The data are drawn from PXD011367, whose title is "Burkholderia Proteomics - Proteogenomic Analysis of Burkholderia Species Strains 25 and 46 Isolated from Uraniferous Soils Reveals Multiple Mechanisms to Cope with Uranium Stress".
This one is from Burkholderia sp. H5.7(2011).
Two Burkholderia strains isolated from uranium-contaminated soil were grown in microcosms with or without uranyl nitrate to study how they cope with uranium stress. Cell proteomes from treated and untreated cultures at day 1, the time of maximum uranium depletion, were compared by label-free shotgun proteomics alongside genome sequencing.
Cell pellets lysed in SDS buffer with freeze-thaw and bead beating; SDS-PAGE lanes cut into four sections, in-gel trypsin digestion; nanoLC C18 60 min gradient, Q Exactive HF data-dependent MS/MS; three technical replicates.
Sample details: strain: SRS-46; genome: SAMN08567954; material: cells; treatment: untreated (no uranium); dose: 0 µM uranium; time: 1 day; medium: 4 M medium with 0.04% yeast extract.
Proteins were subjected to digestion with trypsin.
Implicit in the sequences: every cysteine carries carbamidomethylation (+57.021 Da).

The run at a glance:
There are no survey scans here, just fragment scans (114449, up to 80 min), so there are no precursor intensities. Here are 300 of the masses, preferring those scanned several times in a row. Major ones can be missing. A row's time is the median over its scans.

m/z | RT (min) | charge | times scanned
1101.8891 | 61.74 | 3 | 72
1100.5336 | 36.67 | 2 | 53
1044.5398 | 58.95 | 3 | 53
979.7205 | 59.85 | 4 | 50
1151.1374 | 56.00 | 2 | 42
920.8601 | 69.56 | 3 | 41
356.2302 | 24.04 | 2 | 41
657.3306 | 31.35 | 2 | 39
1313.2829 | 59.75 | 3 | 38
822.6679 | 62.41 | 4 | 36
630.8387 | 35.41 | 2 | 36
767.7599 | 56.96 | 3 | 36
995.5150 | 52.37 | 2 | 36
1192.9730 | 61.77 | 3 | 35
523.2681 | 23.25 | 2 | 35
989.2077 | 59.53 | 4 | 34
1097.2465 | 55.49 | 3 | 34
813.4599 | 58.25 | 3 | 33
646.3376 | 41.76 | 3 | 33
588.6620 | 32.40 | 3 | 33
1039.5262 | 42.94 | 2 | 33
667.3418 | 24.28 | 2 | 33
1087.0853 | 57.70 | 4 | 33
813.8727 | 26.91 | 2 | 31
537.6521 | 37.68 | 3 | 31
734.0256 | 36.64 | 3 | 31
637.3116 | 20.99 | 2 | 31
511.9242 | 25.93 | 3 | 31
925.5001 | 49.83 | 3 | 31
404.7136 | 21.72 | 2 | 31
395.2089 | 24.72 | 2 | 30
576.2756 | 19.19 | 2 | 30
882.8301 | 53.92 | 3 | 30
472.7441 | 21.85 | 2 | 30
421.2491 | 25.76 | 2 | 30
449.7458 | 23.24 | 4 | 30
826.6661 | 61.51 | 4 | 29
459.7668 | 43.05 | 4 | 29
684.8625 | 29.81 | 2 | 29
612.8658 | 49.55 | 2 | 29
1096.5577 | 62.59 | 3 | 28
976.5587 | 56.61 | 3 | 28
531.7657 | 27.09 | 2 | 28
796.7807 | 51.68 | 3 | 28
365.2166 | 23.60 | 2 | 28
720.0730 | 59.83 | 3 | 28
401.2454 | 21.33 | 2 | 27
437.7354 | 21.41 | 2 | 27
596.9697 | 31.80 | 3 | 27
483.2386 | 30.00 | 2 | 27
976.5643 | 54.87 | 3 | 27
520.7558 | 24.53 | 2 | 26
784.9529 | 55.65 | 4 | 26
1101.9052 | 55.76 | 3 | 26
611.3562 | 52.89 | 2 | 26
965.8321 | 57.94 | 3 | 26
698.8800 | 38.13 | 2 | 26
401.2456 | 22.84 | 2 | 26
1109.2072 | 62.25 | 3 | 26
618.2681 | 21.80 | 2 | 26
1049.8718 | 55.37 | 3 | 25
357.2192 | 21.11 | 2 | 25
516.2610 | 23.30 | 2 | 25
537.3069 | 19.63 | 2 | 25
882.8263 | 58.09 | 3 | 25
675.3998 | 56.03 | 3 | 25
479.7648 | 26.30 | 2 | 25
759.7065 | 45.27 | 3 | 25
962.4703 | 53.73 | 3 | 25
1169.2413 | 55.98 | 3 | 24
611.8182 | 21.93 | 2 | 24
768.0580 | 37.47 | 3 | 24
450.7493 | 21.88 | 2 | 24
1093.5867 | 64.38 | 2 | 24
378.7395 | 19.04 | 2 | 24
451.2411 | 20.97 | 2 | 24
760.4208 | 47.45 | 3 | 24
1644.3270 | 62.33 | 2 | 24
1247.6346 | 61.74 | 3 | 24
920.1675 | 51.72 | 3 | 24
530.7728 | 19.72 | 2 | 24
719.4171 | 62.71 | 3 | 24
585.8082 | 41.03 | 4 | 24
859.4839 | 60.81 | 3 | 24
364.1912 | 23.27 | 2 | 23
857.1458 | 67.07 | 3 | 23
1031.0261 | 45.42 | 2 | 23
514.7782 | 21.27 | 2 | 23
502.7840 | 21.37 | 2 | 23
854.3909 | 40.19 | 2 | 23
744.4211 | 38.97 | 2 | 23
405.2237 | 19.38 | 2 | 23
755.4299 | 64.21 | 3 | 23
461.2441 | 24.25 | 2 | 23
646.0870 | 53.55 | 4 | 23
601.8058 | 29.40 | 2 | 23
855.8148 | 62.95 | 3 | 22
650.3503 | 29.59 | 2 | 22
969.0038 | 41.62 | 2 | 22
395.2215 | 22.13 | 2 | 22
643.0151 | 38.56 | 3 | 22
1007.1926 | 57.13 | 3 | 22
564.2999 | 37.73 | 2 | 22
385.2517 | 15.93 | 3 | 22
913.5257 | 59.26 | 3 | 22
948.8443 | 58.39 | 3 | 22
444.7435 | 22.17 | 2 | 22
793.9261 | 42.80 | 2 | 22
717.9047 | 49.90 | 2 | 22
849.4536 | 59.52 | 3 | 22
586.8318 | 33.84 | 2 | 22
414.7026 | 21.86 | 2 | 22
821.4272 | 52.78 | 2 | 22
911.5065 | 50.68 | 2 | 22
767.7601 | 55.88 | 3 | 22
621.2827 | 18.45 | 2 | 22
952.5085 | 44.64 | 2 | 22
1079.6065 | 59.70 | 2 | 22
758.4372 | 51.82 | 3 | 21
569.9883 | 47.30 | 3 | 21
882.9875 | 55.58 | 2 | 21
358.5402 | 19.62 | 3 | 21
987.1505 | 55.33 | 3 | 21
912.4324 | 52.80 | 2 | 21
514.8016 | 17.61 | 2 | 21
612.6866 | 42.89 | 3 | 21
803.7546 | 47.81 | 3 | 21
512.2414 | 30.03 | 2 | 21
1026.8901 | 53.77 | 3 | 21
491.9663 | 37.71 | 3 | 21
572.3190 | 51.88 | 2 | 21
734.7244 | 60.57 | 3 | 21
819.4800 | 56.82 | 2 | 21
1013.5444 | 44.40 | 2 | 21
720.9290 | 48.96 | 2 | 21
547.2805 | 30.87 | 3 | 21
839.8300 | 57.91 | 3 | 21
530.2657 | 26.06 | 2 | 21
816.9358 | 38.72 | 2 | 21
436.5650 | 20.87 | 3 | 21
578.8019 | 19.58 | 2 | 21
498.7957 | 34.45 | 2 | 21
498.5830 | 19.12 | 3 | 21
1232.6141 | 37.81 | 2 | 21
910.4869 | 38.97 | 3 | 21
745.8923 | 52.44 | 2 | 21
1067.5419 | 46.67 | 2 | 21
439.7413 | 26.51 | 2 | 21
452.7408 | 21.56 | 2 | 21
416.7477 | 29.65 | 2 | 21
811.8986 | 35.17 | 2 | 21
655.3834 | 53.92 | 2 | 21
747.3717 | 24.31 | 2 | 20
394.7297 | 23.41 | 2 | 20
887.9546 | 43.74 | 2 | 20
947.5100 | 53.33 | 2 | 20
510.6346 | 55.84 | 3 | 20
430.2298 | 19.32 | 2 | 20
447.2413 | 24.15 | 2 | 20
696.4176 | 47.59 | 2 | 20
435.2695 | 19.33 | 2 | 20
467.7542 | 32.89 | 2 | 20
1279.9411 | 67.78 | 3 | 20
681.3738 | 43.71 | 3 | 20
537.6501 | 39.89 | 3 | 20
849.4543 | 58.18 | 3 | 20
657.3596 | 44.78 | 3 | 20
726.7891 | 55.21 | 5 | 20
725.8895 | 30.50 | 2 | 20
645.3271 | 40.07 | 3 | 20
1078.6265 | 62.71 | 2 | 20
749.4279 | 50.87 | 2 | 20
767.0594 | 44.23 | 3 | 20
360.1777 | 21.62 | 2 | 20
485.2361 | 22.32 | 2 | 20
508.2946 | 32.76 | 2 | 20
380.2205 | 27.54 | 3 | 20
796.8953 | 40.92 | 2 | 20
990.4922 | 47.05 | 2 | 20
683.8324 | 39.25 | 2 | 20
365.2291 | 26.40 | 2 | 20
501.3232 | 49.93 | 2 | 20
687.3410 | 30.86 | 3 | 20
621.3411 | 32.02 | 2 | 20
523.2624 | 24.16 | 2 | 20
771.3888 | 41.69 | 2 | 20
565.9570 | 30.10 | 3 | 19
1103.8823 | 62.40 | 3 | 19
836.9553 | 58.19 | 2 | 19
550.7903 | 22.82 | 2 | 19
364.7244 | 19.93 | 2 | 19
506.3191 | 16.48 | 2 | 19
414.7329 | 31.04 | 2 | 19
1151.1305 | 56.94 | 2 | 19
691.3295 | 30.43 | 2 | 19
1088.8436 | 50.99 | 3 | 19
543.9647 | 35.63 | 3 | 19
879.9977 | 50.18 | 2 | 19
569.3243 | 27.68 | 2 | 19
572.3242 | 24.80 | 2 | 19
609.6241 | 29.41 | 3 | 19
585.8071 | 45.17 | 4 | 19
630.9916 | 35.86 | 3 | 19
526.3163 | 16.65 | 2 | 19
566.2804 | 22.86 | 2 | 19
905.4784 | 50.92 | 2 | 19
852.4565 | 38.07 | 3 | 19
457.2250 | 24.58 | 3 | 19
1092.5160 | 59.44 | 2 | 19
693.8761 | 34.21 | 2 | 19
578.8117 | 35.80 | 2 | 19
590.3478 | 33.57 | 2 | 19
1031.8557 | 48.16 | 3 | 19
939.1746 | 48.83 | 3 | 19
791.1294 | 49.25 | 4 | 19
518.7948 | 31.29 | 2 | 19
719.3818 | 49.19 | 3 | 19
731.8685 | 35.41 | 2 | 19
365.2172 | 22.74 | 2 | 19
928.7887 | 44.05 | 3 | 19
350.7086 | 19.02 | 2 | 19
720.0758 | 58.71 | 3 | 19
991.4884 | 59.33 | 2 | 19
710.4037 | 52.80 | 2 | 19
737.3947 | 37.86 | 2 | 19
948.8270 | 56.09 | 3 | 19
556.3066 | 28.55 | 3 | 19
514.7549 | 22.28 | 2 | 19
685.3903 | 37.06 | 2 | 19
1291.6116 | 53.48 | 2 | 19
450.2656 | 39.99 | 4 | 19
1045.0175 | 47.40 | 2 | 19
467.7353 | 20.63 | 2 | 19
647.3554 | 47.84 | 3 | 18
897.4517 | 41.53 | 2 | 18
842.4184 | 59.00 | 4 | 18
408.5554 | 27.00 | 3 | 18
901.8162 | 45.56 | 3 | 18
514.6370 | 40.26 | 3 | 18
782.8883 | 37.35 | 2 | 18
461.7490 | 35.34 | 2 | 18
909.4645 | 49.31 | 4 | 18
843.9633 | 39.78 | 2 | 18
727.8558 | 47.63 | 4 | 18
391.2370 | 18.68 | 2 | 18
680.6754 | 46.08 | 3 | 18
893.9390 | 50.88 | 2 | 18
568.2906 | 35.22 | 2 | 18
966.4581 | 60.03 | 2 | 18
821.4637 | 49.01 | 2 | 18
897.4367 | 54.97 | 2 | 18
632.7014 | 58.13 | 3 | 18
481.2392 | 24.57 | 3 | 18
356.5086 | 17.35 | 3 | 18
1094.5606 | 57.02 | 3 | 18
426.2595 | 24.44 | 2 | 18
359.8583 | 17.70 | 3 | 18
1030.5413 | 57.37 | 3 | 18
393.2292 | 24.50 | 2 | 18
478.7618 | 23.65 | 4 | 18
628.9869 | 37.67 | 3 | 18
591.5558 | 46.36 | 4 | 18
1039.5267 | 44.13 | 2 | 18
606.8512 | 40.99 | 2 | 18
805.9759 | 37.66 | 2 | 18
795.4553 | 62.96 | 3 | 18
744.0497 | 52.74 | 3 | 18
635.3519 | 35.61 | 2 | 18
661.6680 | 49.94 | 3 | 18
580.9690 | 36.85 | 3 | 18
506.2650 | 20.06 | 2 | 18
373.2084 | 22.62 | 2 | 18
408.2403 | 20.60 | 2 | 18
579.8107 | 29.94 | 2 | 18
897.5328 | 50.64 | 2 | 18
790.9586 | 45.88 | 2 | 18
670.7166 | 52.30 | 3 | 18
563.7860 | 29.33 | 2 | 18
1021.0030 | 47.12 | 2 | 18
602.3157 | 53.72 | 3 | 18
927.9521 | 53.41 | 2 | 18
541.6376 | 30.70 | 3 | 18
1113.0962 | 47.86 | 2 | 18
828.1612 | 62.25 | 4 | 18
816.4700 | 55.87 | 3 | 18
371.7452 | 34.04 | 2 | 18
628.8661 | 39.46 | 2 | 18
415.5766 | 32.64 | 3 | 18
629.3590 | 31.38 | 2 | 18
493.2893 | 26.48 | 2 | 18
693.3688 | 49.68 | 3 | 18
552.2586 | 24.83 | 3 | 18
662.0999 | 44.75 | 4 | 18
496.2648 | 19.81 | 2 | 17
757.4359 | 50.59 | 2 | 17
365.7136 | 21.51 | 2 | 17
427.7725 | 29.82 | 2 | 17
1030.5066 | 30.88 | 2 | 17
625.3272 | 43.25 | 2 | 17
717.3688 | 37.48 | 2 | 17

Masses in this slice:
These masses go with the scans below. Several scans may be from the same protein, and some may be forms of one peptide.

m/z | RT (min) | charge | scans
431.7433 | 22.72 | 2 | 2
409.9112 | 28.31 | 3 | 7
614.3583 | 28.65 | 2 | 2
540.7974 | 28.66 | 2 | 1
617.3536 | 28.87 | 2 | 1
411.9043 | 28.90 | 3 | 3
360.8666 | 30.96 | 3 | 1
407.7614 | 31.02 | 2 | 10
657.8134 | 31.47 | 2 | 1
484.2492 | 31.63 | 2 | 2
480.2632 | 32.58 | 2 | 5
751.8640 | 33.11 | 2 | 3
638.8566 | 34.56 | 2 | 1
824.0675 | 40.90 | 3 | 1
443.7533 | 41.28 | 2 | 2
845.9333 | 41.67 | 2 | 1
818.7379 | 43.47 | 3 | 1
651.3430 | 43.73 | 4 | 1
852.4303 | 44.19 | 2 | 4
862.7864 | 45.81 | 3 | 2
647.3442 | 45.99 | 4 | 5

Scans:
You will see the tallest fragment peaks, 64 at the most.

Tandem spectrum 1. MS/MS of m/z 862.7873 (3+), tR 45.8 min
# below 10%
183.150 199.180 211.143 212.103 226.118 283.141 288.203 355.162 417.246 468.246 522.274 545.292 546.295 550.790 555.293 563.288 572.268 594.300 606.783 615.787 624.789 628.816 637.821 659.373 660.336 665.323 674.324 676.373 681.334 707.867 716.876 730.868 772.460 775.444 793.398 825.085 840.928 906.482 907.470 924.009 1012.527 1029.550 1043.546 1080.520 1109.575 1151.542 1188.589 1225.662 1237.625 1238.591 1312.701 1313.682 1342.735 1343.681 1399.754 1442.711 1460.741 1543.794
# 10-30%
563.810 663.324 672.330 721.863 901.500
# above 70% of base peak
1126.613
Leading candidate: IPNTHLVMHGSSSVPQELLEEIR
Confidence: 0.99
From: Fructose-1,6-bisphosphate aldolase (WI38_21500, A0A117XCY0, Burkholderia ubonensis)
Fragment assignments: a2 = 183.150, b2 = 211.143, int(PN) = 212.103, int(PQ) = 226.118, y2 = 288.203, int(PQE) = 355.162, y3 = 417.246, int(PQEL) = 468.246, b9++ = 522.274, b5-H2O = 545.292, y4 = 546.295, b10++ = 550.790, y9-NH3++ = 555.293, b5 = 563.288, y9++ = 563.810, b11++ = 594.300, b12-H2O++ = 628.816, b12++ = 637.821, y5 = 659.373, b13-H2O++ = 672.330, b6 = 676.373, b13++ = 681.334, b14-H2O++ = 721.863, b14++ = 730.868, y6 = 772.460, b7 = 775.444, y22+++ = 825.085, y15++ = 840.928, y7 = 901.500, b8 = 906.482, y18++ = 1012.527, y8 = 1029.550, b9 = 1043.546, y9-NH3 = 1109.575, y9 = 1126.613, y21++ = 1188.589, y10 = 1225.662, y11 = 1312.701, y12 = 1399.754, b14-H2O = 1442.711, b14 = 1460.741, y14 = 1543.794

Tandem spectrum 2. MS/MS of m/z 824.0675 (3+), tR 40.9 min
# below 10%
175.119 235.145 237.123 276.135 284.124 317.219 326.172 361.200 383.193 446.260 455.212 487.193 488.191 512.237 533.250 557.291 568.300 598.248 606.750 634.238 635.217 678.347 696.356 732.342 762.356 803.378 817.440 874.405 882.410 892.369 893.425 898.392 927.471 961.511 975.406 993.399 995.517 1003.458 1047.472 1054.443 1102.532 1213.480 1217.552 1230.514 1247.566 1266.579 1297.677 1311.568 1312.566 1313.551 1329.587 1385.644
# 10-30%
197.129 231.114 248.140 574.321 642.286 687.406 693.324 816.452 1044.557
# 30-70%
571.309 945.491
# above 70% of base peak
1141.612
Leading candidate: QFGGDM[Oxidation]KETYGVPVEEIQEGIK
Confidence: 0.99
From: Fructose-1,6-bisphosphate aldolase (WI38_21500, A0A117XCY0, Burkholderia ubonensis)
Fragment assignments: int(VP) = 197.129, a2 = 248.140, b2 = 276.135, y3 = 317.219, int(PVE) = 326.172, y4 = 446.260, int(PVEE) = 455.212, b5-H2O = 487.193, y5-NH3 = 557.291, int(PVEEI) = 568.300, y10++ = 571.309, y5 = 574.321, b11-H2O++ = 606.750, b6-NH3 = 635.217, y6 = 687.406, int(PVEEIQ) = 696.356, y7 = 816.452, y8-H2O = 927.471, y8 = 945.491, b9-NH3 = 993.399, y9 = 1044.557, y10 = 1141.612, b11-NH3 = 1213.480, b11 = 1230.514, b12-H2O = 1311.568, b12-NH3 = 1312.566, b12 = 1329.587
Probably co-isolated: YVPADVEAAAQGDWR, 2+, precursor 824.40. Ions: y1 = 175.119, y2 = 361.200, y4 = 533.250, y6 = 732.342, y7 = 803.378, y9 = 1003.458, y10 = 1102.532, y11 = 1217.552, y13 = 1385.644

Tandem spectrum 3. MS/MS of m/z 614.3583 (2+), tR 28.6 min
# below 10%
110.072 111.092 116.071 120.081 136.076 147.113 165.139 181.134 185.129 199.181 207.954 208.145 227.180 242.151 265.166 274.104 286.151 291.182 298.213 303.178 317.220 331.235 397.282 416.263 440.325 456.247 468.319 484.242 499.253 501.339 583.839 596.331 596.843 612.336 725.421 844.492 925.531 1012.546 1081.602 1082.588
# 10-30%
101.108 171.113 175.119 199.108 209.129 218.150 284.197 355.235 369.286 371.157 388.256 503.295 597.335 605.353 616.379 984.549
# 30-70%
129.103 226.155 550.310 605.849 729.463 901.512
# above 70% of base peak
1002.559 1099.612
Leading candidate: KPTGDILSIQR
Confidence: 0.99
From: Fructose-1,6-bisphosphate aldolase (WI38_21500, A0A117XCY0, Burkholderia ubonensis)
Fragment assignments: a1 = 101.108, int(PT-CO) = 171.113, y1 = 175.119, int(PT) = 199.108, b2-H2O = 208.145, b2-NH3 = 209.129, b2 = 226.155, int(IQ) = 242.151, int(TGD) = 274.104, y2-NH3 = 286.151, y2 = 303.178, int(PTGD) = 371.157, y3 = 416.263, int(PTGDI) = 484.242, b5 = 499.253, y4 = 503.295, y10++ = 550.310, prec-H2O++ = 605.353, prec-NH3++ = 605.849, b6 = 612.336, y5 = 616.379, b7 = 725.421, y6 = 729.463, y7 = 844.492, y8 = 901.512, b9 = 925.531, y9-H2O = 984.549, y9 = 1002.559, y10-H2O = 1081.602, y10-NH3 = 1082.588, y10 = 1099.612

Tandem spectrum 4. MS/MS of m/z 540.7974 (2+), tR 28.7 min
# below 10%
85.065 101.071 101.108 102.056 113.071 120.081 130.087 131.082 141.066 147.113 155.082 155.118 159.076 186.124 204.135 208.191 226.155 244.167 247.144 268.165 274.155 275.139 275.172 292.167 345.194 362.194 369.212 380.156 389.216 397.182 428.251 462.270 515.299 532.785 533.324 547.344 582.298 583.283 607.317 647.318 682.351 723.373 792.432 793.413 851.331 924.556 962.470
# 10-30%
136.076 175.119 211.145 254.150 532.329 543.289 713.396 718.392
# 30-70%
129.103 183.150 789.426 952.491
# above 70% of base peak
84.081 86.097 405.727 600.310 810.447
Leading candidate: KYAGEPFLR
Confidence: 0.99
From: Fructose-1,6-bisphosphate aldolase (WI38_21500, A0A117XCY0, Burkholderia ubonensis)
Fragment assignments: imm(K-NH3) = 84.081, imm(L/I) = 86.097, a1 = 101.108, imm(E) = 102.056, imm(F) = 120.081, imm(Y) = 136.076, y1 = 175.119, b2-H2O = 274.155, b5++ = 275.139, b2 = 292.167, b3-H2O = 345.194, y4-NH3 = 515.299, y4 = 532.329, y6 = 718.392, y7 = 789.426, y8 = 952.491

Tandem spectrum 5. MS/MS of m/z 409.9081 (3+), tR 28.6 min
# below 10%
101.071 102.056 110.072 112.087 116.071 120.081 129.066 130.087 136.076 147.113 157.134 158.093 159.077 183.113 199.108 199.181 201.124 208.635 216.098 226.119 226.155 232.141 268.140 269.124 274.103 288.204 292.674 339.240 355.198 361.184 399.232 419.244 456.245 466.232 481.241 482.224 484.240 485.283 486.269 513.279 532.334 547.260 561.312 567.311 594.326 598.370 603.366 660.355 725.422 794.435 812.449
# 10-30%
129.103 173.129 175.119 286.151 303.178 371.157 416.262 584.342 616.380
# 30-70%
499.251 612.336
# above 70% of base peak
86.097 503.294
Same neutral mass as scan 3, in a different charge state and at about the same time. Recurring here: scan 3's b5, b6, b7, y1, y2, y3, y4 and y5.
Leading candidate: KPTGDILSIQR
Confidence: 0.99
From: Fructose-1,6-bisphosphate aldolase (WI38_21500, A0A117XCY0, Burkholderia ubonensis)
Fragment assignments: imm(L/I) = 86.097, imm(Q) = 101.071, imm(R-NH3) = 112.087, y1-NH3 = 158.093, int(TG) = 159.077, int(LS-CO) = 173.129, y1 = 175.119, int(LS-H2O) = 183.113, int(PT) = 199.108, int(LS) = 201.124, y3++ = 208.635, b2 = 226.155, int(TGD) = 274.103, y2-NH3 = 286.151, y2 = 303.178, int(PTGD) = 371.157, y3-NH3 = 399.232, y3 = 416.262, b5-H2O = 481.241, b5-NH3 = 482.224, int(PTGDI) = 484.240, y4-H2O = 485.283, y4-NH3 = 486.269, b5 = 499.251, y4 = 503.294, a6 = 584.342, b6-H2O = 594.326, y5-H2O = 598.370, b6 = 612.336, y5 = 616.380, b7 = 725.422, b8-H2O = 794.435, b8 = 812.449

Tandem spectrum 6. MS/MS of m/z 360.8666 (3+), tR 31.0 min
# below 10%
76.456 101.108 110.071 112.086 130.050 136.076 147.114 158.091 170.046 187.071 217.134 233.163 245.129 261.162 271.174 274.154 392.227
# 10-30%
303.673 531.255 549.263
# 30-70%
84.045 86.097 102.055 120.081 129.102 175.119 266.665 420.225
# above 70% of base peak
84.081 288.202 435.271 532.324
Leading candidate: KYAGEPFLR
Confidence: 0.99
From: Fructose-1,6-bisphosphate aldolase (WI38_21500, A0A117XCY0, Burkholderia ubonensis)
Fragment assignments: imm(E-H2O) = 84.045, imm(K-NH3) = 84.081, imm(L/I) = 86.097, a1 = 101.108, imm(E) = 102.055, imm(R-NH3) = 112.086, imm(F) = 120.081, imm(Y) = 136.076, y1-NH3 = 158.091, y1 = 175.119, int(GE) = 187.071, int(PF-CO) = 217.134, int(FL-CO) = 233.163, int(PF) = 245.129, int(FL) = 261.162, y4++ = 266.665, y2-NH3 = 271.174, b2-H2O = 274.154, y2 = 288.202, a4 = 392.227, b4 = 420.225, y3 = 435.271, b5-H2O = 531.255, y4 = 532.324, b5 = 549.263

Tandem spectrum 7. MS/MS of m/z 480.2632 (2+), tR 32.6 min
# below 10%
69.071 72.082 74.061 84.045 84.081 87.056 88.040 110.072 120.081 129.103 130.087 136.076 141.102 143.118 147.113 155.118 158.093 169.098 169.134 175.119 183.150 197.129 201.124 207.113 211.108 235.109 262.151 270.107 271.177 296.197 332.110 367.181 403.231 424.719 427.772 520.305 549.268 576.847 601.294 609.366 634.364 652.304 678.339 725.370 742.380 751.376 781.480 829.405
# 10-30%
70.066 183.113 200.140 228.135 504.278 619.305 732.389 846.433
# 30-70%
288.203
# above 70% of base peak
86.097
Leading candidate: INIDTDLR
Confidence: 0.99
From: Fructose-1,6-bisphosphate aldolase (WI38_21500, A0A117XCY0, Burkholderia ubonensis)
Fragment assignments: imm(T) = 74.061, imm(L/I) = 86.097, imm(N) = 87.056, imm(D) = 88.040, y1-NH3 = 158.093, y1 = 175.119, a2 = 200.140, b2-NH3 = 211.108, b2 = 228.135, y2-NH3 = 271.177, y2 = 288.203, int(DTD) = 332.110, y3 = 403.231, y4 = 504.278, y5-H2O = 601.294, y5 = 619.305, y6 = 732.389, y7-NH3 = 829.405, y7 = 846.433

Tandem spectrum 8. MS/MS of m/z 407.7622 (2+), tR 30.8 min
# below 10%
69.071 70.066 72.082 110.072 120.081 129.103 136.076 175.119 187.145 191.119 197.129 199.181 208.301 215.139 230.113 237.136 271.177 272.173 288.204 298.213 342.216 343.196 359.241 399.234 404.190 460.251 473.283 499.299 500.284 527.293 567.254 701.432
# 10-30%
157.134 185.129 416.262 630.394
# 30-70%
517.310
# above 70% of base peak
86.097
Leading candidate: LAITGAIR
Confidence: 0.99
From: Fructose-1,6-bisphosphate aldolase (WI38_21500, A0A117XCY0, Burkholderia ubonensis)
Fragment assignments: imm(L/I) = 86.097, a2 = 157.134, y1 = 175.119, b2 = 185.129, int(IT-CO) = 187.145, int(IT-H2O) = 197.129, int(IT) = 215.139, int(TGA) = 230.113, y2-NH3 = 271.177, y2 = 288.204, b3 = 298.213, y3-NH3 = 342.216, int(AITG) = 343.196, y3 = 359.241, y4-NH3 = 399.234, y4 = 416.262, y5-H2O = 499.299, y5-NH3 = 500.284, y5 = 517.310, y6 = 630.394, y7 = 701.432

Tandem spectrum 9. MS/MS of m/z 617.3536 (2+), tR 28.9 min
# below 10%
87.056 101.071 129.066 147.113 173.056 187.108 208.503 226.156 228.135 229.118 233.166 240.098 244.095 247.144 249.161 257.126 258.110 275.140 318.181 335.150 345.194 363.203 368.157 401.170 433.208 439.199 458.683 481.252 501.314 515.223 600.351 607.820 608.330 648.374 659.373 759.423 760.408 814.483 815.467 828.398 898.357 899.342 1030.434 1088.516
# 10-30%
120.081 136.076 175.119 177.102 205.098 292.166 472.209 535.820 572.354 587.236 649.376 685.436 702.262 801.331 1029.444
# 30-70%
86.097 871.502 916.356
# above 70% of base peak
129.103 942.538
Leading candidate: YKAGELAQVVR
Confidence: 0.99
From: Fructose-1,6-bisphosphate aldolase (WI38_21500, A0A117XCY0, Burkholderia ubonensis)
Fragment assignments: imm(L/I) = 86.097, imm(Q) = 101.071, imm(Y) = 136.076, y1 = 175.119, int(AGE-H2O) = 240.098, int(AGE) = 258.110, b5++ = 275.140, b2 = 292.166, b3-H2O = 345.194, b3 = 363.203, y4 = 501.314, y10++ = 535.820, y5 = 572.354, y6 = 685.436, y7 = 814.483, y8 = 871.502, y9 = 942.538

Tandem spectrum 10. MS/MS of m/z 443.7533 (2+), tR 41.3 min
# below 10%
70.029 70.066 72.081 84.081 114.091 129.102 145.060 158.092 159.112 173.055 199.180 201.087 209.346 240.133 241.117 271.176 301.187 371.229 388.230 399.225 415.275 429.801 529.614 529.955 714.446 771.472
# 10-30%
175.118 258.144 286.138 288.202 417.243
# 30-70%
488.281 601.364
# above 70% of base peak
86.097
Leading candidate: [Carbamyl]-ELLAEIR
Confidence: 0.85
From: a variant or close relative of Fructose-1,6-bisphosphate aldolase (WI38_21500, A0A117XCY0, Burkholderia ubonensis)
Fragment assignments: imm(L/I) = 86.097, a1 = 145.060, y1-NH3 = 158.092, b1 = 173.055, y1 = 175.118, int(AE) = 201.087, a2 = 258.144, y2-NH3 = 271.176, b2 = 286.138, y2 = 288.202, y5++ = 301.187, a3 = 371.229, b3 = 399.225, y3 = 417.243, y4 = 488.281, y5 = 601.364, y6 = 714.446

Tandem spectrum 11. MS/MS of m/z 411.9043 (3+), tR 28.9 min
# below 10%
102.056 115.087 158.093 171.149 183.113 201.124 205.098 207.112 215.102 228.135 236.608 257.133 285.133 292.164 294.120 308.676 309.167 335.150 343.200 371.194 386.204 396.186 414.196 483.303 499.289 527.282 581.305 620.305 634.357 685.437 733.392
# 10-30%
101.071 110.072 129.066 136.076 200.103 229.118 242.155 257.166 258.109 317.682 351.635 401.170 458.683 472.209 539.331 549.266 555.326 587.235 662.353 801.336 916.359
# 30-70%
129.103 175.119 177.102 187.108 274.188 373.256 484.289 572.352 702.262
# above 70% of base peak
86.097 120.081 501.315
Same neutral mass as scan 9, at another charge and at about the same time. Shared peaks include that scan's b2, y1, y4, y5 and y6.
Leading candidate: YKAGELAQVVR
Confidence: 0.98
From: Fructose-1,6-bisphosphate aldolase (WI38_21500, A0A117XCY0, Burkholderia ubonensis)
Fragment assignments: imm(L/I) = 86.097, imm(Q) = 101.071, imm(E) = 102.056, int(AG) = 129.066, imm(Y) = 136.076, y1-NH3 = 158.093, y1 = 175.119, int(AQ) = 200.103, int(QV) = 228.135, int(AGE) = 258.109, y2 = 274.188, b2 = 292.164, int(AGEL) = 371.194, y3 = 373.256, int(KAGE) = 386.204, y4-H2O = 483.303, y4-NH3 = 484.289, y4 = 501.315, b5 = 549.266, y5-NH3 = 555.326, y5 = 572.352, a6 = 634.357, b6 = 662.353, y6 = 685.437, b7 = 733.392

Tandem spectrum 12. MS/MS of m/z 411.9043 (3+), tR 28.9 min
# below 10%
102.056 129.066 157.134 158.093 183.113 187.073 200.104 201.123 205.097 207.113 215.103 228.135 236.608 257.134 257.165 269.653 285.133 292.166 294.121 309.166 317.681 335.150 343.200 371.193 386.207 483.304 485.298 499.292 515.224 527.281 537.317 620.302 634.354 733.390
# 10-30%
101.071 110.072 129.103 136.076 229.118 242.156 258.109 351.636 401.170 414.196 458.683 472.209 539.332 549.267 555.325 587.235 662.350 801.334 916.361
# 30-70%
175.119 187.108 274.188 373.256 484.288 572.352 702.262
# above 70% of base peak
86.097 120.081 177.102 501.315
The same precursor as scan 11 and at about the same time. Shared peaks include scan 11's b5, b6, b7, y1, y2, y3, y4 and y5.
Leading candidate: YKAGELAQVVR
Confidence: 0.99
From: Fructose-1,6-bisphosphate aldolase (WI38_21500, A0A117XCY0, Burkholderia ubonensis)
Fragment assignments: imm(L/I) = 86.097, imm(Q) = 101.071, imm(E) = 102.056, int(AG) = 129.066, imm(Y) = 136.076, y1-NH3 = 158.093, y1 = 175.119, int(GE) = 187.073, int(AQ) = 200.104, int(QV) = 228.135, int(AGE) = 258.109, y2 = 274.188, b2 = 292.166, int(AGEL) = 371.193, y3 = 373.256, int(KAGE) = 386.207, y4-H2O = 483.304, y4-NH3 = 484.288, y4 = 501.315, b5 = 549.267, y5-NH3 = 555.325, y5 = 572.352, a6 = 634.354, b6 = 662.350, b7 = 733.390

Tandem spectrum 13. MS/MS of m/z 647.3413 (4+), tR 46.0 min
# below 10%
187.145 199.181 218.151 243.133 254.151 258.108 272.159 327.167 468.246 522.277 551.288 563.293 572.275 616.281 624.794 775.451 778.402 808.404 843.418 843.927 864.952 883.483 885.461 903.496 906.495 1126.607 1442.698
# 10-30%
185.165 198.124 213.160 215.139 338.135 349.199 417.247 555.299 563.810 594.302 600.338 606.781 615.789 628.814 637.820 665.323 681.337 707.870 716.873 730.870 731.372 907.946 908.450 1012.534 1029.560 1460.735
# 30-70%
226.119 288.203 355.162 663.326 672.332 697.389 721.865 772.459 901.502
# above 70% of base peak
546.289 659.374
The same neutral mass as scan 1, in a different charge state and at about the same time. Shared peaks include scan 1's y4, y5, y6, y7, y8, y9, y9++ and y18++.
Leading candidate: IPNTHLVMHGSSSVPQELLEEIR
Confidence: 0.99
From: Fructose-1,6-bisphosphate aldolase (WI38_21500, A0A117XCY0, Burkholderia ubonensis)
Fragment assignments: int(LV-CO) = 185.165, int(PQ-CO) = 198.124, int(LV) = 213.160, int(EL-CO) = 215.139, int(PQ) = 226.119, int(EL) = 243.133, int(QE) = 258.108, y2 = 288.203, int(PQE) = 355.162, y3 = 417.247, int(PQEL) = 468.246, b9++ = 522.277, y4 = 546.289, y9-NH3++ = 555.299, b5 = 563.293, y9++ = 563.810, b11++ = 594.302, b12-H2O++ = 628.814, b12++ = 637.820, y5 = 659.374, b13-H2O++ = 672.332, b13++ = 681.337, b14-H2O++ = 721.865, b14++ = 730.870, b14++ isotope = 731.372, y6 = 772.459, b7 = 775.451, b16++ = 843.418, b16++ isotope = 843.927, y7-H2O = 883.483, y7 = 901.502, b8 = 906.495, b17++ = 907.946, b17++ isotope = 908.450, y18++ = 1012.534, y8 = 1029.560, y9 = 1126.607, b14 = 1460.735

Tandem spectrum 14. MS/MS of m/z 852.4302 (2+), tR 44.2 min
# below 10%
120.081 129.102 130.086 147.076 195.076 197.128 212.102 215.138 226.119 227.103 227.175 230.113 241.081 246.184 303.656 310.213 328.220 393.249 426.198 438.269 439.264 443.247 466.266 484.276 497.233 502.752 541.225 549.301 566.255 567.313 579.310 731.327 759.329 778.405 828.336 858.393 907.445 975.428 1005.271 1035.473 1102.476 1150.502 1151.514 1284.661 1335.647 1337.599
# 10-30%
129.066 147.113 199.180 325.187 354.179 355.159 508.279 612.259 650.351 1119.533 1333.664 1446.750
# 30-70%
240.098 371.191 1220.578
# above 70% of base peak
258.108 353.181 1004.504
Leading candidate: EQLLTDPEQAADFVK
Confidence: 0.99
From: Fructose-1,6-bisphosphate aldolase (WI38_21500, A0A117XCY0, Burkholderia ubonensis)
Fragment assignments: imm(F) = 120.081, y1-H2O = 129.102, y1-NH3 = 130.086, y1 = 147.113, int(LT-H2O) = 197.128, int(LL-CO) = 199.180, int(LT) = 215.138, int(PE) = 227.103, int(LL) = 227.175, a2 = 230.113, b2-H2O = 240.098, b2-NH3 = 241.081, y2 = 246.184, b2 = 258.108, int(LLT-H2O) = 310.213, int(LLT) = 328.220, b3-H2O = 353.181, int(PEQ) = 355.159, b3 = 371.191, y3 = 393.249, int(PEQA) = 426.198, int(LLTD) = 443.247, b4-H2O = 466.266, b4 = 484.276, int(PEQAA) = 497.233, y9++ = 502.752, y4 = 508.279, b5-H2O = 567.313, y5 = 579.310, int(PEQAAD) = 612.259, y6 = 650.351, y7 = 778.405, y8 = 907.445, y9 = 1004.504, y10 = 1119.533, y11 = 1220.578, y12 = 1333.664, y13 = 1446.750

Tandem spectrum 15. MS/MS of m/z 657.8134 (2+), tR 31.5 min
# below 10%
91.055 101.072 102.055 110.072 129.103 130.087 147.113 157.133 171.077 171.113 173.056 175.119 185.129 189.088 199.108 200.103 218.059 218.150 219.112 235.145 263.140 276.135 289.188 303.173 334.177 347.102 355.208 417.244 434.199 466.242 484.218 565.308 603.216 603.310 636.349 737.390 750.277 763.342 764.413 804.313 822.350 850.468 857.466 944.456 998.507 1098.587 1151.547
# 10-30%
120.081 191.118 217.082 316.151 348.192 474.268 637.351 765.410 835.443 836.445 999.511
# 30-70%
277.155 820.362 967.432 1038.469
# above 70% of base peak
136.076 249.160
Leading candidate: YLAFGCEGQAAK
Confidence: 0.99
From: a variant or close relative of Fructose-1,6-bisphosphate aldolase (WI38_21500, A0A117XCY0, Burkholderia ubonensis)
Fragment assignments: imm(Q) = 101.072, imm(E) = 102.055, imm(F) = 120.081, y1-H2O = 129.103, y1-NH3 = 130.087, imm(Y) = 136.076, y1 = 147.113, int(LA-CO) = 157.133, int(LA) = 185.129, int(AF-CO) = 191.118, int(QA) = 200.103, int(GC) = 218.059, y2 = 218.150, int(AF) = 219.112, a2 = 249.160, int(AFG) = 276.135, b2 = 277.155, y3 = 289.188, int(GCE) = 347.102, b3 = 348.192, y4 = 417.244, y5 = 474.268, y9++ = 484.218, y6 = 603.310, y7 = 763.342, y8 = 820.362, y9 = 967.432, y10 = 1038.469, y11 = 1151.547
Probably co-isolated: TDVYAQAVYQR, 2+, precursor 657.33. Ions: y1 = 175.119, b2 = 217.082, b3 = 316.151, y3 = 466.242, y4 = 565.308, y5 = 636.349, y7 = 835.443, y8 = 998.507

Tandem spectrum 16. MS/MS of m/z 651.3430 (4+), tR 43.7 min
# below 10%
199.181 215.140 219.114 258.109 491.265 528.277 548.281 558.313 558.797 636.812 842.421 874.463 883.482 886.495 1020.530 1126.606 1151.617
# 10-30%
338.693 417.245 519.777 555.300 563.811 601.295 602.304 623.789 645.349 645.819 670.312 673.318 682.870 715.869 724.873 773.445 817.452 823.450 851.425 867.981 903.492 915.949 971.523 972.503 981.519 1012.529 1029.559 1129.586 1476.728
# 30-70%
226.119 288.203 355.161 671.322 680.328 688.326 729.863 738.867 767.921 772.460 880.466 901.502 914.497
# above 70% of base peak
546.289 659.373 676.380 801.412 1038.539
Relative to scan 1, this peptide measures about 16.00 Da heavier. Shared peaks include that scan's y3, y4, y5, y6, y7, y8, y9 and y9++. Moved by the same mass, divided by the ion's charge: that scan's b11++ to 602.304, b12++ to 645.819, b14 to 1476.728, b14++ to 738.867, y18++ to 1020.530.
Leading candidate: IPNTHLVM[Oxidation]HGSSSVPQELLEEIR
Confidence: 0.99
From: Fructose-1,6-bisphosphate aldolase (WI38_21500, A0A117XCY0, Burkholderia ubonensis)
Fragment assignments: int(PQ) = 226.119, int(QE) = 258.109, y2 = 288.203, b6++ = 338.693, int(PQE) = 355.161, y3 = 417.245, y4-H2O = 528.277, y4 = 546.289, y9-NH3++ = 555.300, y9++ = 563.811, b11++ = 602.304, b12-H2O++ = 636.812, b12++ = 645.819, y5 = 659.373, b6 = 676.380, b13-H2O++ = 680.328, b14-H2O++ = 729.863, b14++ = 738.867, y6 = 772.460, b16-H2O++ = 842.421, b16++ = 851.425, y7-H2O = 883.482, y7 = 901.502, b17++ = 915.949, y8-NH3 = 1012.529, y18++ = 1020.530, y8 = 1029.559, y9 = 1126.606, b14 = 1476.728

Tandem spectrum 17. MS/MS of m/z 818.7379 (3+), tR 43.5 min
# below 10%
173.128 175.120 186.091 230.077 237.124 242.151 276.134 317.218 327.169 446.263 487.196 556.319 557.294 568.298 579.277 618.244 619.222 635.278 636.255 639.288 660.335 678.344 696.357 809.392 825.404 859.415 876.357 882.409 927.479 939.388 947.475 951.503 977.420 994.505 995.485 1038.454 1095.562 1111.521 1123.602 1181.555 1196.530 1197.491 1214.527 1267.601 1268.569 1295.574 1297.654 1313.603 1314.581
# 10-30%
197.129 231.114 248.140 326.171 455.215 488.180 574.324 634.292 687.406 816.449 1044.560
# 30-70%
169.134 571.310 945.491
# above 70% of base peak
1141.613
Compared with scan 2, this peptide measures about 15.99 Da lighter. Recurring here: that scan's y4, y5, y6, y7, y8, y9, y10 and y10++. Shifted by that mass: scan 2's b11 to 1214.527.
Leading candidate: QFGGDMKETYGVPVEEIQEGIK
Confidence: 0.99
From: Fructose-1,6-bisphosphate aldolase (WI38_21500, A0A117XCY0, Burkholderia ubonensis)
Fragment assignments: int(VP-CO) = 169.134, int(VP) = 197.129, int(GGD) = 230.077, int(IQ) = 242.151, a2 = 248.140, b2 = 276.134, y3 = 317.218, int(PVE) = 326.171, y4 = 446.263, int(PVEE) = 455.215, b5-H2O = 487.196, b5-NH3 = 488.180, y5-NH3 = 557.294, int(PVEEI) = 568.298, y10++ = 571.310, y5 = 574.324, b6-NH3 = 619.222, y6 = 687.406, int(PVEEIQ) = 696.357, y7 = 816.449, b8-NH3 = 876.357, y8-H2O = 927.479, y8 = 945.491, y9 = 1044.560, y10-H2O = 1123.602, y10 = 1141.613, b11-NH3 = 1197.491, b11 = 1214.527, b12-H2O = 1295.574

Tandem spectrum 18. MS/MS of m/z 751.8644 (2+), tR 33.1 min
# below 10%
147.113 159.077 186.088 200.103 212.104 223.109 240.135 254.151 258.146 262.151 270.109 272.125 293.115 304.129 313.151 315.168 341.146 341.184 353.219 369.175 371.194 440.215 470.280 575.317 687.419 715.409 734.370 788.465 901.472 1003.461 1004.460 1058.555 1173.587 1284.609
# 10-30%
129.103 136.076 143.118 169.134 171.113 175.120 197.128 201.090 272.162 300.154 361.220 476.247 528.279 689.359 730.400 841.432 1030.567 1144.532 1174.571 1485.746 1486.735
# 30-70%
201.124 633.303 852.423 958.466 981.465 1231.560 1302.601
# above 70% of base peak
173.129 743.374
Leading candidate: TVASYEYNVDVSR
Confidence: 0.99
From: Fructose-1,6-bisphosphate aldolase (WI38_21500, A0A117XCY0, Burkholderia ubonensis)
Fragment assignments: imm(Y) = 136.076, int(AS) = 159.077, a2 = 173.129, y1 = 175.120, b2 = 201.124, int(VAS-H2O) = 240.135, b3-H2O = 254.151, int(VAS) = 258.146, y2 = 262.151, b3 = 272.162, int(YE) = 293.115, b4-H2O = 341.184, y3 = 361.220, y4 = 476.247, y5 = 575.317, y6 = 689.359, y7 = 852.423, y8 = 981.465, y9 = 1144.532, y10 = 1231.560, y11 = 1302.601
Probably co-isolated: VAEASIPVPNTSKPEVPTCQK, 3+, precursor 751.39. Ions: y1 = 147.113, b2 = 171.113, b3 = 300.154, b4 = 371.194, y5 = 633.303, y8 = 958.466, y13 = 1485.746

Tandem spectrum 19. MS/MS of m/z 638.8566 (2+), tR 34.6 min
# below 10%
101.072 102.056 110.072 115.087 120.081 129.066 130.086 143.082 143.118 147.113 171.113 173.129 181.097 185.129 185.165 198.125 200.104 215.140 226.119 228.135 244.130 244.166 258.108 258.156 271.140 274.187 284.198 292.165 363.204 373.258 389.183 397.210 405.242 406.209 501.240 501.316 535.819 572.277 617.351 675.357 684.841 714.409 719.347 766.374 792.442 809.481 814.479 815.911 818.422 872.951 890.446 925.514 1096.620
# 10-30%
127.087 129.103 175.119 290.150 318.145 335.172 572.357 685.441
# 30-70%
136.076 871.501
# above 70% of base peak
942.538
Against scan 9, this peptide measures about 43.01 Da heavier. Recurring here: that scan's y1, y4, y5, y6, y7, y8 and y9. Shifted by that mass: that scan's b2 to 335.172, b3 to 406.209.
Leading candidate: YK[Carbamyl]AGELAQVVR
Confidence: 0.65
Alternative assignments: [Carbamyl]-YKAGELAQVVR, 0.20
From: Fructose-1,6-bisphosphate aldolase (WI38_21500, A0A117XCY0, Burkholderia ubonensis)
Fragment assignments for the first candidate: imm(Q) = 101.072, imm(E) = 102.056, int(AG) = 129.066, imm(Y) = 136.076, y1 = 175.119, int(LA) = 185.129, int(AQ) = 200.104, int(QV) = 228.135, int(AGE) = 258.108, y2 = 274.187, b2-NH3 = 318.145, b2 = 335.172, y3 = 373.258, b3-NH3 = 389.183, b3 = 406.209, y4 = 501.316, y5 = 572.357, y6 = 685.441, y7 = 814.479, y8 = 871.501, y9-NH3 = 925.514, y9 = 942.538, y10-NH3 = 1096.620

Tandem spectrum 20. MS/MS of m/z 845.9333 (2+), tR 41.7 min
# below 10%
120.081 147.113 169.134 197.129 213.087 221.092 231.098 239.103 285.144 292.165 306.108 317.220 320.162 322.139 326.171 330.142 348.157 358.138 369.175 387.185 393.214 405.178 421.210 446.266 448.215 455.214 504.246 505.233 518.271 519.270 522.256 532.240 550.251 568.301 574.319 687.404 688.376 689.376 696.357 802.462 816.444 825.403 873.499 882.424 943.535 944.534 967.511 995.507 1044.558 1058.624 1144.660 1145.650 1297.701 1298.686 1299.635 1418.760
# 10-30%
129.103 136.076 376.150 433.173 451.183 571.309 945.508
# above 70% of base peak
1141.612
Against scan 17, the neutral mass is about 763.34 Da lighter. Shared peaks include that scan's y3, y4, y5, y6, y7, y9, y10 and y10++. Shifted by that mass: that scan's b11 to 451.183 (b4 here).
Leading candidate: ETYGVPVEEIQEGIK
Confidence: 0.99
From: Fructose-1,6-bisphosphate aldolase (WI38_21500, A0A117XCY0, Burkholderia ubonensis)
Fragment assignments: y1-H2O = 129.103, imm(Y) = 136.076, y1 = 147.113, int(VP-CO) = 169.134, int(VP) = 197.129, b2-H2O = 213.087, int(YG) = 221.092, b2 = 231.098, y3 = 317.220, int(YGV) = 320.162, int(TYG) = 322.139, int(PVE) = 326.171, b3-H2O = 376.150, int(TYGV) = 421.210, b4-H2O = 433.173, y4 = 446.266, b4 = 451.183, int(PVEE) = 455.214, a5 = 522.256, b5-H2O = 532.240, b5 = 550.251, int(PVEEI) = 568.301, y10++ = 571.309, y5 = 574.319, y6 = 687.404, int(PVEEIQ) = 696.357, y7 = 816.444, y9 = 1044.558, y10 = 1141.612, y12 = 1297.701

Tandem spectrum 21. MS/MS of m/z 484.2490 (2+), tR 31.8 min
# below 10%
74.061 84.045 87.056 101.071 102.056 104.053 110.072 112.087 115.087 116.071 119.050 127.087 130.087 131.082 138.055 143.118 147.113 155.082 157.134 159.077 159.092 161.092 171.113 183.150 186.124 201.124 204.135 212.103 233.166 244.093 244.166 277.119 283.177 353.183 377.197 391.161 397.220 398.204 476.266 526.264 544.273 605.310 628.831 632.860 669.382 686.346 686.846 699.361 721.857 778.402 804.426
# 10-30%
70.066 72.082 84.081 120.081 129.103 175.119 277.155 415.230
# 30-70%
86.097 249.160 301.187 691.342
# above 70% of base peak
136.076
Leading candidate: YLFENPGK
Confidence: 0.99
From: Fructose-1,6-bisphosphate aldolase (WI38_21500, A0A117XCY0, Burkholderia ubonensis)
Fragment assignments: imm(P) = 70.066, imm(E-H2O) = 84.045, imm(K-NH3) = 84.081, imm(L/I) = 86.097, imm(N) = 87.056, imm(E) = 102.056, imm(F) = 120.081, int(PG-CO) = 127.087, y1-H2O = 129.103, y1-NH3 = 130.087, imm(Y) = 136.076, y1 = 147.113, int(PG) = 155.082, y2-H2O = 186.124, y2 = 204.135, int(NP) = 212.103, int(EN) = 244.093, a2 = 249.160, int(FE) = 277.119, b2 = 277.155, y3-H2O = 283.177, y3 = 301.187, int(FEN) = 391.161, y4-H2O = 397.220, y4-NH3 = 398.204, y4 = 415.230, y5-H2O = 526.264, y5 = 544.273, y6 = 691.342, y7 = 804.426

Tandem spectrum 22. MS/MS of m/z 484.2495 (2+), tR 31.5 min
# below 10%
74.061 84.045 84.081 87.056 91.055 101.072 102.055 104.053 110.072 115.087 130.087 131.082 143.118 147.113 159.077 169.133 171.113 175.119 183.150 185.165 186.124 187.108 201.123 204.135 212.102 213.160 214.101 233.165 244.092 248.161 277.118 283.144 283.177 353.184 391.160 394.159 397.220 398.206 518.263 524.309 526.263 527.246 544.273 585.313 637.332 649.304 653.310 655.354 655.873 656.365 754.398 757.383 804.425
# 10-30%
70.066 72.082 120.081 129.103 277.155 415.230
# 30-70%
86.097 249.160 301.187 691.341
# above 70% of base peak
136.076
The same precursor as scan 21 and at about the same time. Recurring here: scan 21's b2, y1, y2, y3, y4, y5, y6 and y7.
Leading candidate: YLFENPGK
Confidence: 0.99
From: Fructose-1,6-bisphosphate aldolase (WI38_21500, A0A117XCY0, Burkholderia ubonensis)
Fragment assignments: imm(P) = 70.066, imm(E-H2O) = 84.045, imm(K-NH3) = 84.081, imm(L/I) = 86.097, imm(N) = 87.056, imm(E) = 102.055, imm(F) = 120.081, y1-H2O = 129.103, y1-NH3 = 130.087, imm(Y) = 136.076, y1 = 147.113, y2-H2O = 186.124, y2-NH3 = 187.108, y2 = 204.135, int(NP) = 212.102, int(EN) = 244.092, a2 = 249.160, int(FE) = 277.118, b2 = 277.155, y3-H2O = 283.177, y3 = 301.187, int(FEN) = 391.160, y4-H2O = 397.220, y4-NH3 = 398.206, y4 = 415.230, y5-H2O = 526.263, y5-NH3 = 527.246, y5 = 544.273, b5-H2O = 649.304, y6 = 691.341, y7 = 804.425

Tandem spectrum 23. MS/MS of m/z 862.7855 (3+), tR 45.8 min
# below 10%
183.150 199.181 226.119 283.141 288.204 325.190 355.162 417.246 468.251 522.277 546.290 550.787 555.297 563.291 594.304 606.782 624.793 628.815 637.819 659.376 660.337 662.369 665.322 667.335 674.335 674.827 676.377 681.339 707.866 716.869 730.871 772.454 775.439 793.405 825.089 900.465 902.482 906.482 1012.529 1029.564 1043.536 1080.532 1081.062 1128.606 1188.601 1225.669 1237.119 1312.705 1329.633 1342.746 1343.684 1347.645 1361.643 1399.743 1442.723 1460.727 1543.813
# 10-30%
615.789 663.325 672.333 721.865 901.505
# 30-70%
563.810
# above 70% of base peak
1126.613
The same neutral mass as scan 13, at another charge and at about the same time. Recurring here: scan 13's y4, y5, y6, y7, y8, y9, y9++ and y18++.
Leading candidate: IPNTHLVMHGSSSVPQELLEEIR
Confidence: 0.99
From: Fructose-1,6-bisphosphate aldolase (WI38_21500, A0A117XCY0, Burkholderia ubonensis)
Fragment assignments: a2 = 183.150, int(PQ) = 226.119, y2 = 288.204, b3 = 325.190, int(PQE) = 355.162, y3 = 417.246, b9++ = 522.277, y4 = 546.290, b10++ = 550.787, y9-NH3++ = 555.297, b5 = 563.291, y9++ = 563.810, b11++ = 594.304, b12-H2O++ = 628.815, b12++ = 637.819, y5 = 659.376, b13-H2O++ = 672.333, b6 = 676.377, b13++ = 681.339, b14-H2O++ = 721.865, b14++ = 730.871, y6 = 772.454, b7 = 775.439, y22+++ = 825.089, y7 = 901.505, b8 = 906.482, y18++ = 1012.529, y8 = 1029.564, b9 = 1043.536, y19++ = 1081.062, y9 = 1126.613, y21++ = 1188.601, y10 = 1225.669, y22++ = 1237.119, y11 = 1312.705, b13 = 1361.643, y12 = 1399.743, b14-H2O = 1442.723, b14 = 1460.727, y14 = 1543.813

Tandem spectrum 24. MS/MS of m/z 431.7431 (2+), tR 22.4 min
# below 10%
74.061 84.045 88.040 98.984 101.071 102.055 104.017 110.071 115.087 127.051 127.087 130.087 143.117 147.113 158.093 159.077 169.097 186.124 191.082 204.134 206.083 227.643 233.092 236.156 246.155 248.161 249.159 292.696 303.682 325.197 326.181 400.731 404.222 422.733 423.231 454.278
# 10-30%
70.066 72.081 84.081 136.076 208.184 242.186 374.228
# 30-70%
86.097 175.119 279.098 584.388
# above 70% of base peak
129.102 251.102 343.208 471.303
Leading candidate: DYLKPAR
Confidence: 0.95
From: Fructose-1,6-bisphosphate aldolase (WI38_21500, A0A117XCY0, Burkholderia ubonensis)
Fragment assignments: imm(P) = 70.066, imm(K-NH3) = 84.081, imm(L/I) = 86.097, a1 = 88.040, imm(Y) = 136.076, y1-NH3 = 158.093, int(PA) = 169.097, y1 = 175.119, y4-NH3++ = 227.643, y4++ = 236.156, int(LK) = 242.186, y2 = 246.155, a2 = 251.102, b2 = 279.098, y5++ = 292.696, y3-H2O = 325.197, y3-NH3 = 326.181, y3 = 343.208, y6++ = 374.228, prec-H2O++ = 422.733, prec-NH3++ = 423.231, y4-NH3 = 454.278, y4 = 471.303, y5 = 584.388

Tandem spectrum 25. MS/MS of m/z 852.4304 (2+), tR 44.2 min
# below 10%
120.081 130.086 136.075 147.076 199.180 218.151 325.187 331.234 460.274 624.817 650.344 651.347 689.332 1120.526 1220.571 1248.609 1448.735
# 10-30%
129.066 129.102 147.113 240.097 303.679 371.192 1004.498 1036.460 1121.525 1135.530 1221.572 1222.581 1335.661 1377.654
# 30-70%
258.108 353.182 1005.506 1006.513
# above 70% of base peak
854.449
The same precursor as scan 14 and at about the same time. Shared peaks include scan 14's b2, b3, y1, y6, y9 and y11.
Leading candidate: EQLLTDPEQAADFVK
Confidence: 0.90
From: Fructose-1,6-bisphosphate aldolase (WI38_21500, A0A117XCY0, Burkholderia ubonensis)
Fragment assignments: imm(F) = 120.081, y1-H2O = 129.102, y1-NH3 = 130.086, y1 = 147.113, b2-H2O = 240.097, b2 = 258.108, b3-H2O = 353.182, b3 = 371.192, y6 = 650.344, y9 = 1004.498, y11 = 1220.571

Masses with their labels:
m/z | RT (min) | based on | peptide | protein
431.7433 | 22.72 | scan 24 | DYLKPAR | Fructose-1,6-bisphosphate aldolase (A0A117XCY0)
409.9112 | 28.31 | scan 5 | KPTGDILSIQR | Fructose-1,6-bisphosphate aldolase (A0A117XCY0)
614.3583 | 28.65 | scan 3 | KPTGDILSIQR | Fructose-1,6-bisphosphate aldolase (A0A117XCY0)
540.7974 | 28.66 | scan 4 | KYAGEPFLR | Fructose-1,6-bisphosphate aldolase (A0A117XCY0)
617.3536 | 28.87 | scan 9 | YKAGELAQVVR | Fructose-1,6-bisphosphate aldolase (A0A117XCY0)
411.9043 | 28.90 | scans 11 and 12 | YKAGELAQVVR | Fructose-1,6-bisphosphate aldolase (A0A117XCY0)
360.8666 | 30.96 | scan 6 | KYAGEPFLR | Fructose-1,6-bisphosphate aldolase (A0A117XCY0)
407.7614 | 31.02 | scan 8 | LAITGAIR | Fructose-1,6-bisphosphate aldolase (A0A117XCY0)
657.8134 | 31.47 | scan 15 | YLAFGCEGQAAK | a variant or close relative of Fructose-1,6-bisphosphate aldolase (A0A117XCY0)
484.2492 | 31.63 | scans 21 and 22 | YLFENPGK | Fructose-1,6-bisphosphate aldolase (A0A117XCY0)
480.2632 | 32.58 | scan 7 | INIDTDLR | Fructose-1,6-bisphosphate aldolase (A0A117XCY0)
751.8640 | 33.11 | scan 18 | TVASYEYNVDVSR | Fructose-1,6-bisphosphate aldolase (A0A117XCY0)
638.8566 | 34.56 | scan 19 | YK[Carbamyl]AGELAQVVR (site uncertain) | Fructose-1,6-bisphosphate aldolase (A0A117XCY0)
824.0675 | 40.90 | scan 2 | QFGGDM[Oxidation]KETYGVPVEEIQEGIK | Fructose-1,6-bisphosphate aldolase (A0A117XCY0)
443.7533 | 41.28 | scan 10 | [Carbamyl]-ELLAEIR | a variant or close relative of Fructose-1,6-bisphosphate aldolase (A0A117XCY0)
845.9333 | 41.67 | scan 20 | ETYGVPVEEIQEGIK | Fructose-1,6-bisphosphate aldolase (A0A117XCY0)
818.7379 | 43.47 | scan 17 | QFGGDMKETYGVPVEEIQEGIK | Fructose-1,6-bisphosphate aldolase (A0A117XCY0)
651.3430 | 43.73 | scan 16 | IPNTHLVM[Oxidation]HGSSSVPQELLEEIR | Fructose-1,6-bisphosphate aldolase (A0A117XCY0)
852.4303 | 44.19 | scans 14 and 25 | EQLLTDPEQAADFVK | Fructose-1,6-bisphosphate aldolase (A0A117XCY0)
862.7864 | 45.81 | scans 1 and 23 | IPNTHLVMHGSSSVPQELLEEIR | Fructose-1,6-bisphosphate aldolase (A0A117XCY0)
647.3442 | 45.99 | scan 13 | IPNTHLVMHGSSSVPQELLEEIR | Fructose-1,6-bisphosphate aldolase (A0A117XCY0)

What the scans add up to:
- Scans 1, 2, 3, 4, 5, 6, 7, 8, 9, 10, 11, 12, 13, 14, 15, 16, 17, 18, 19, 20, 21, 22, 23, 24 and 25: 14 peptides of Fructose-1,6-bisphosphate aldolase (WI38_21500, A0A117XCY0, Burkholderia ubonensis) or of its close relatives.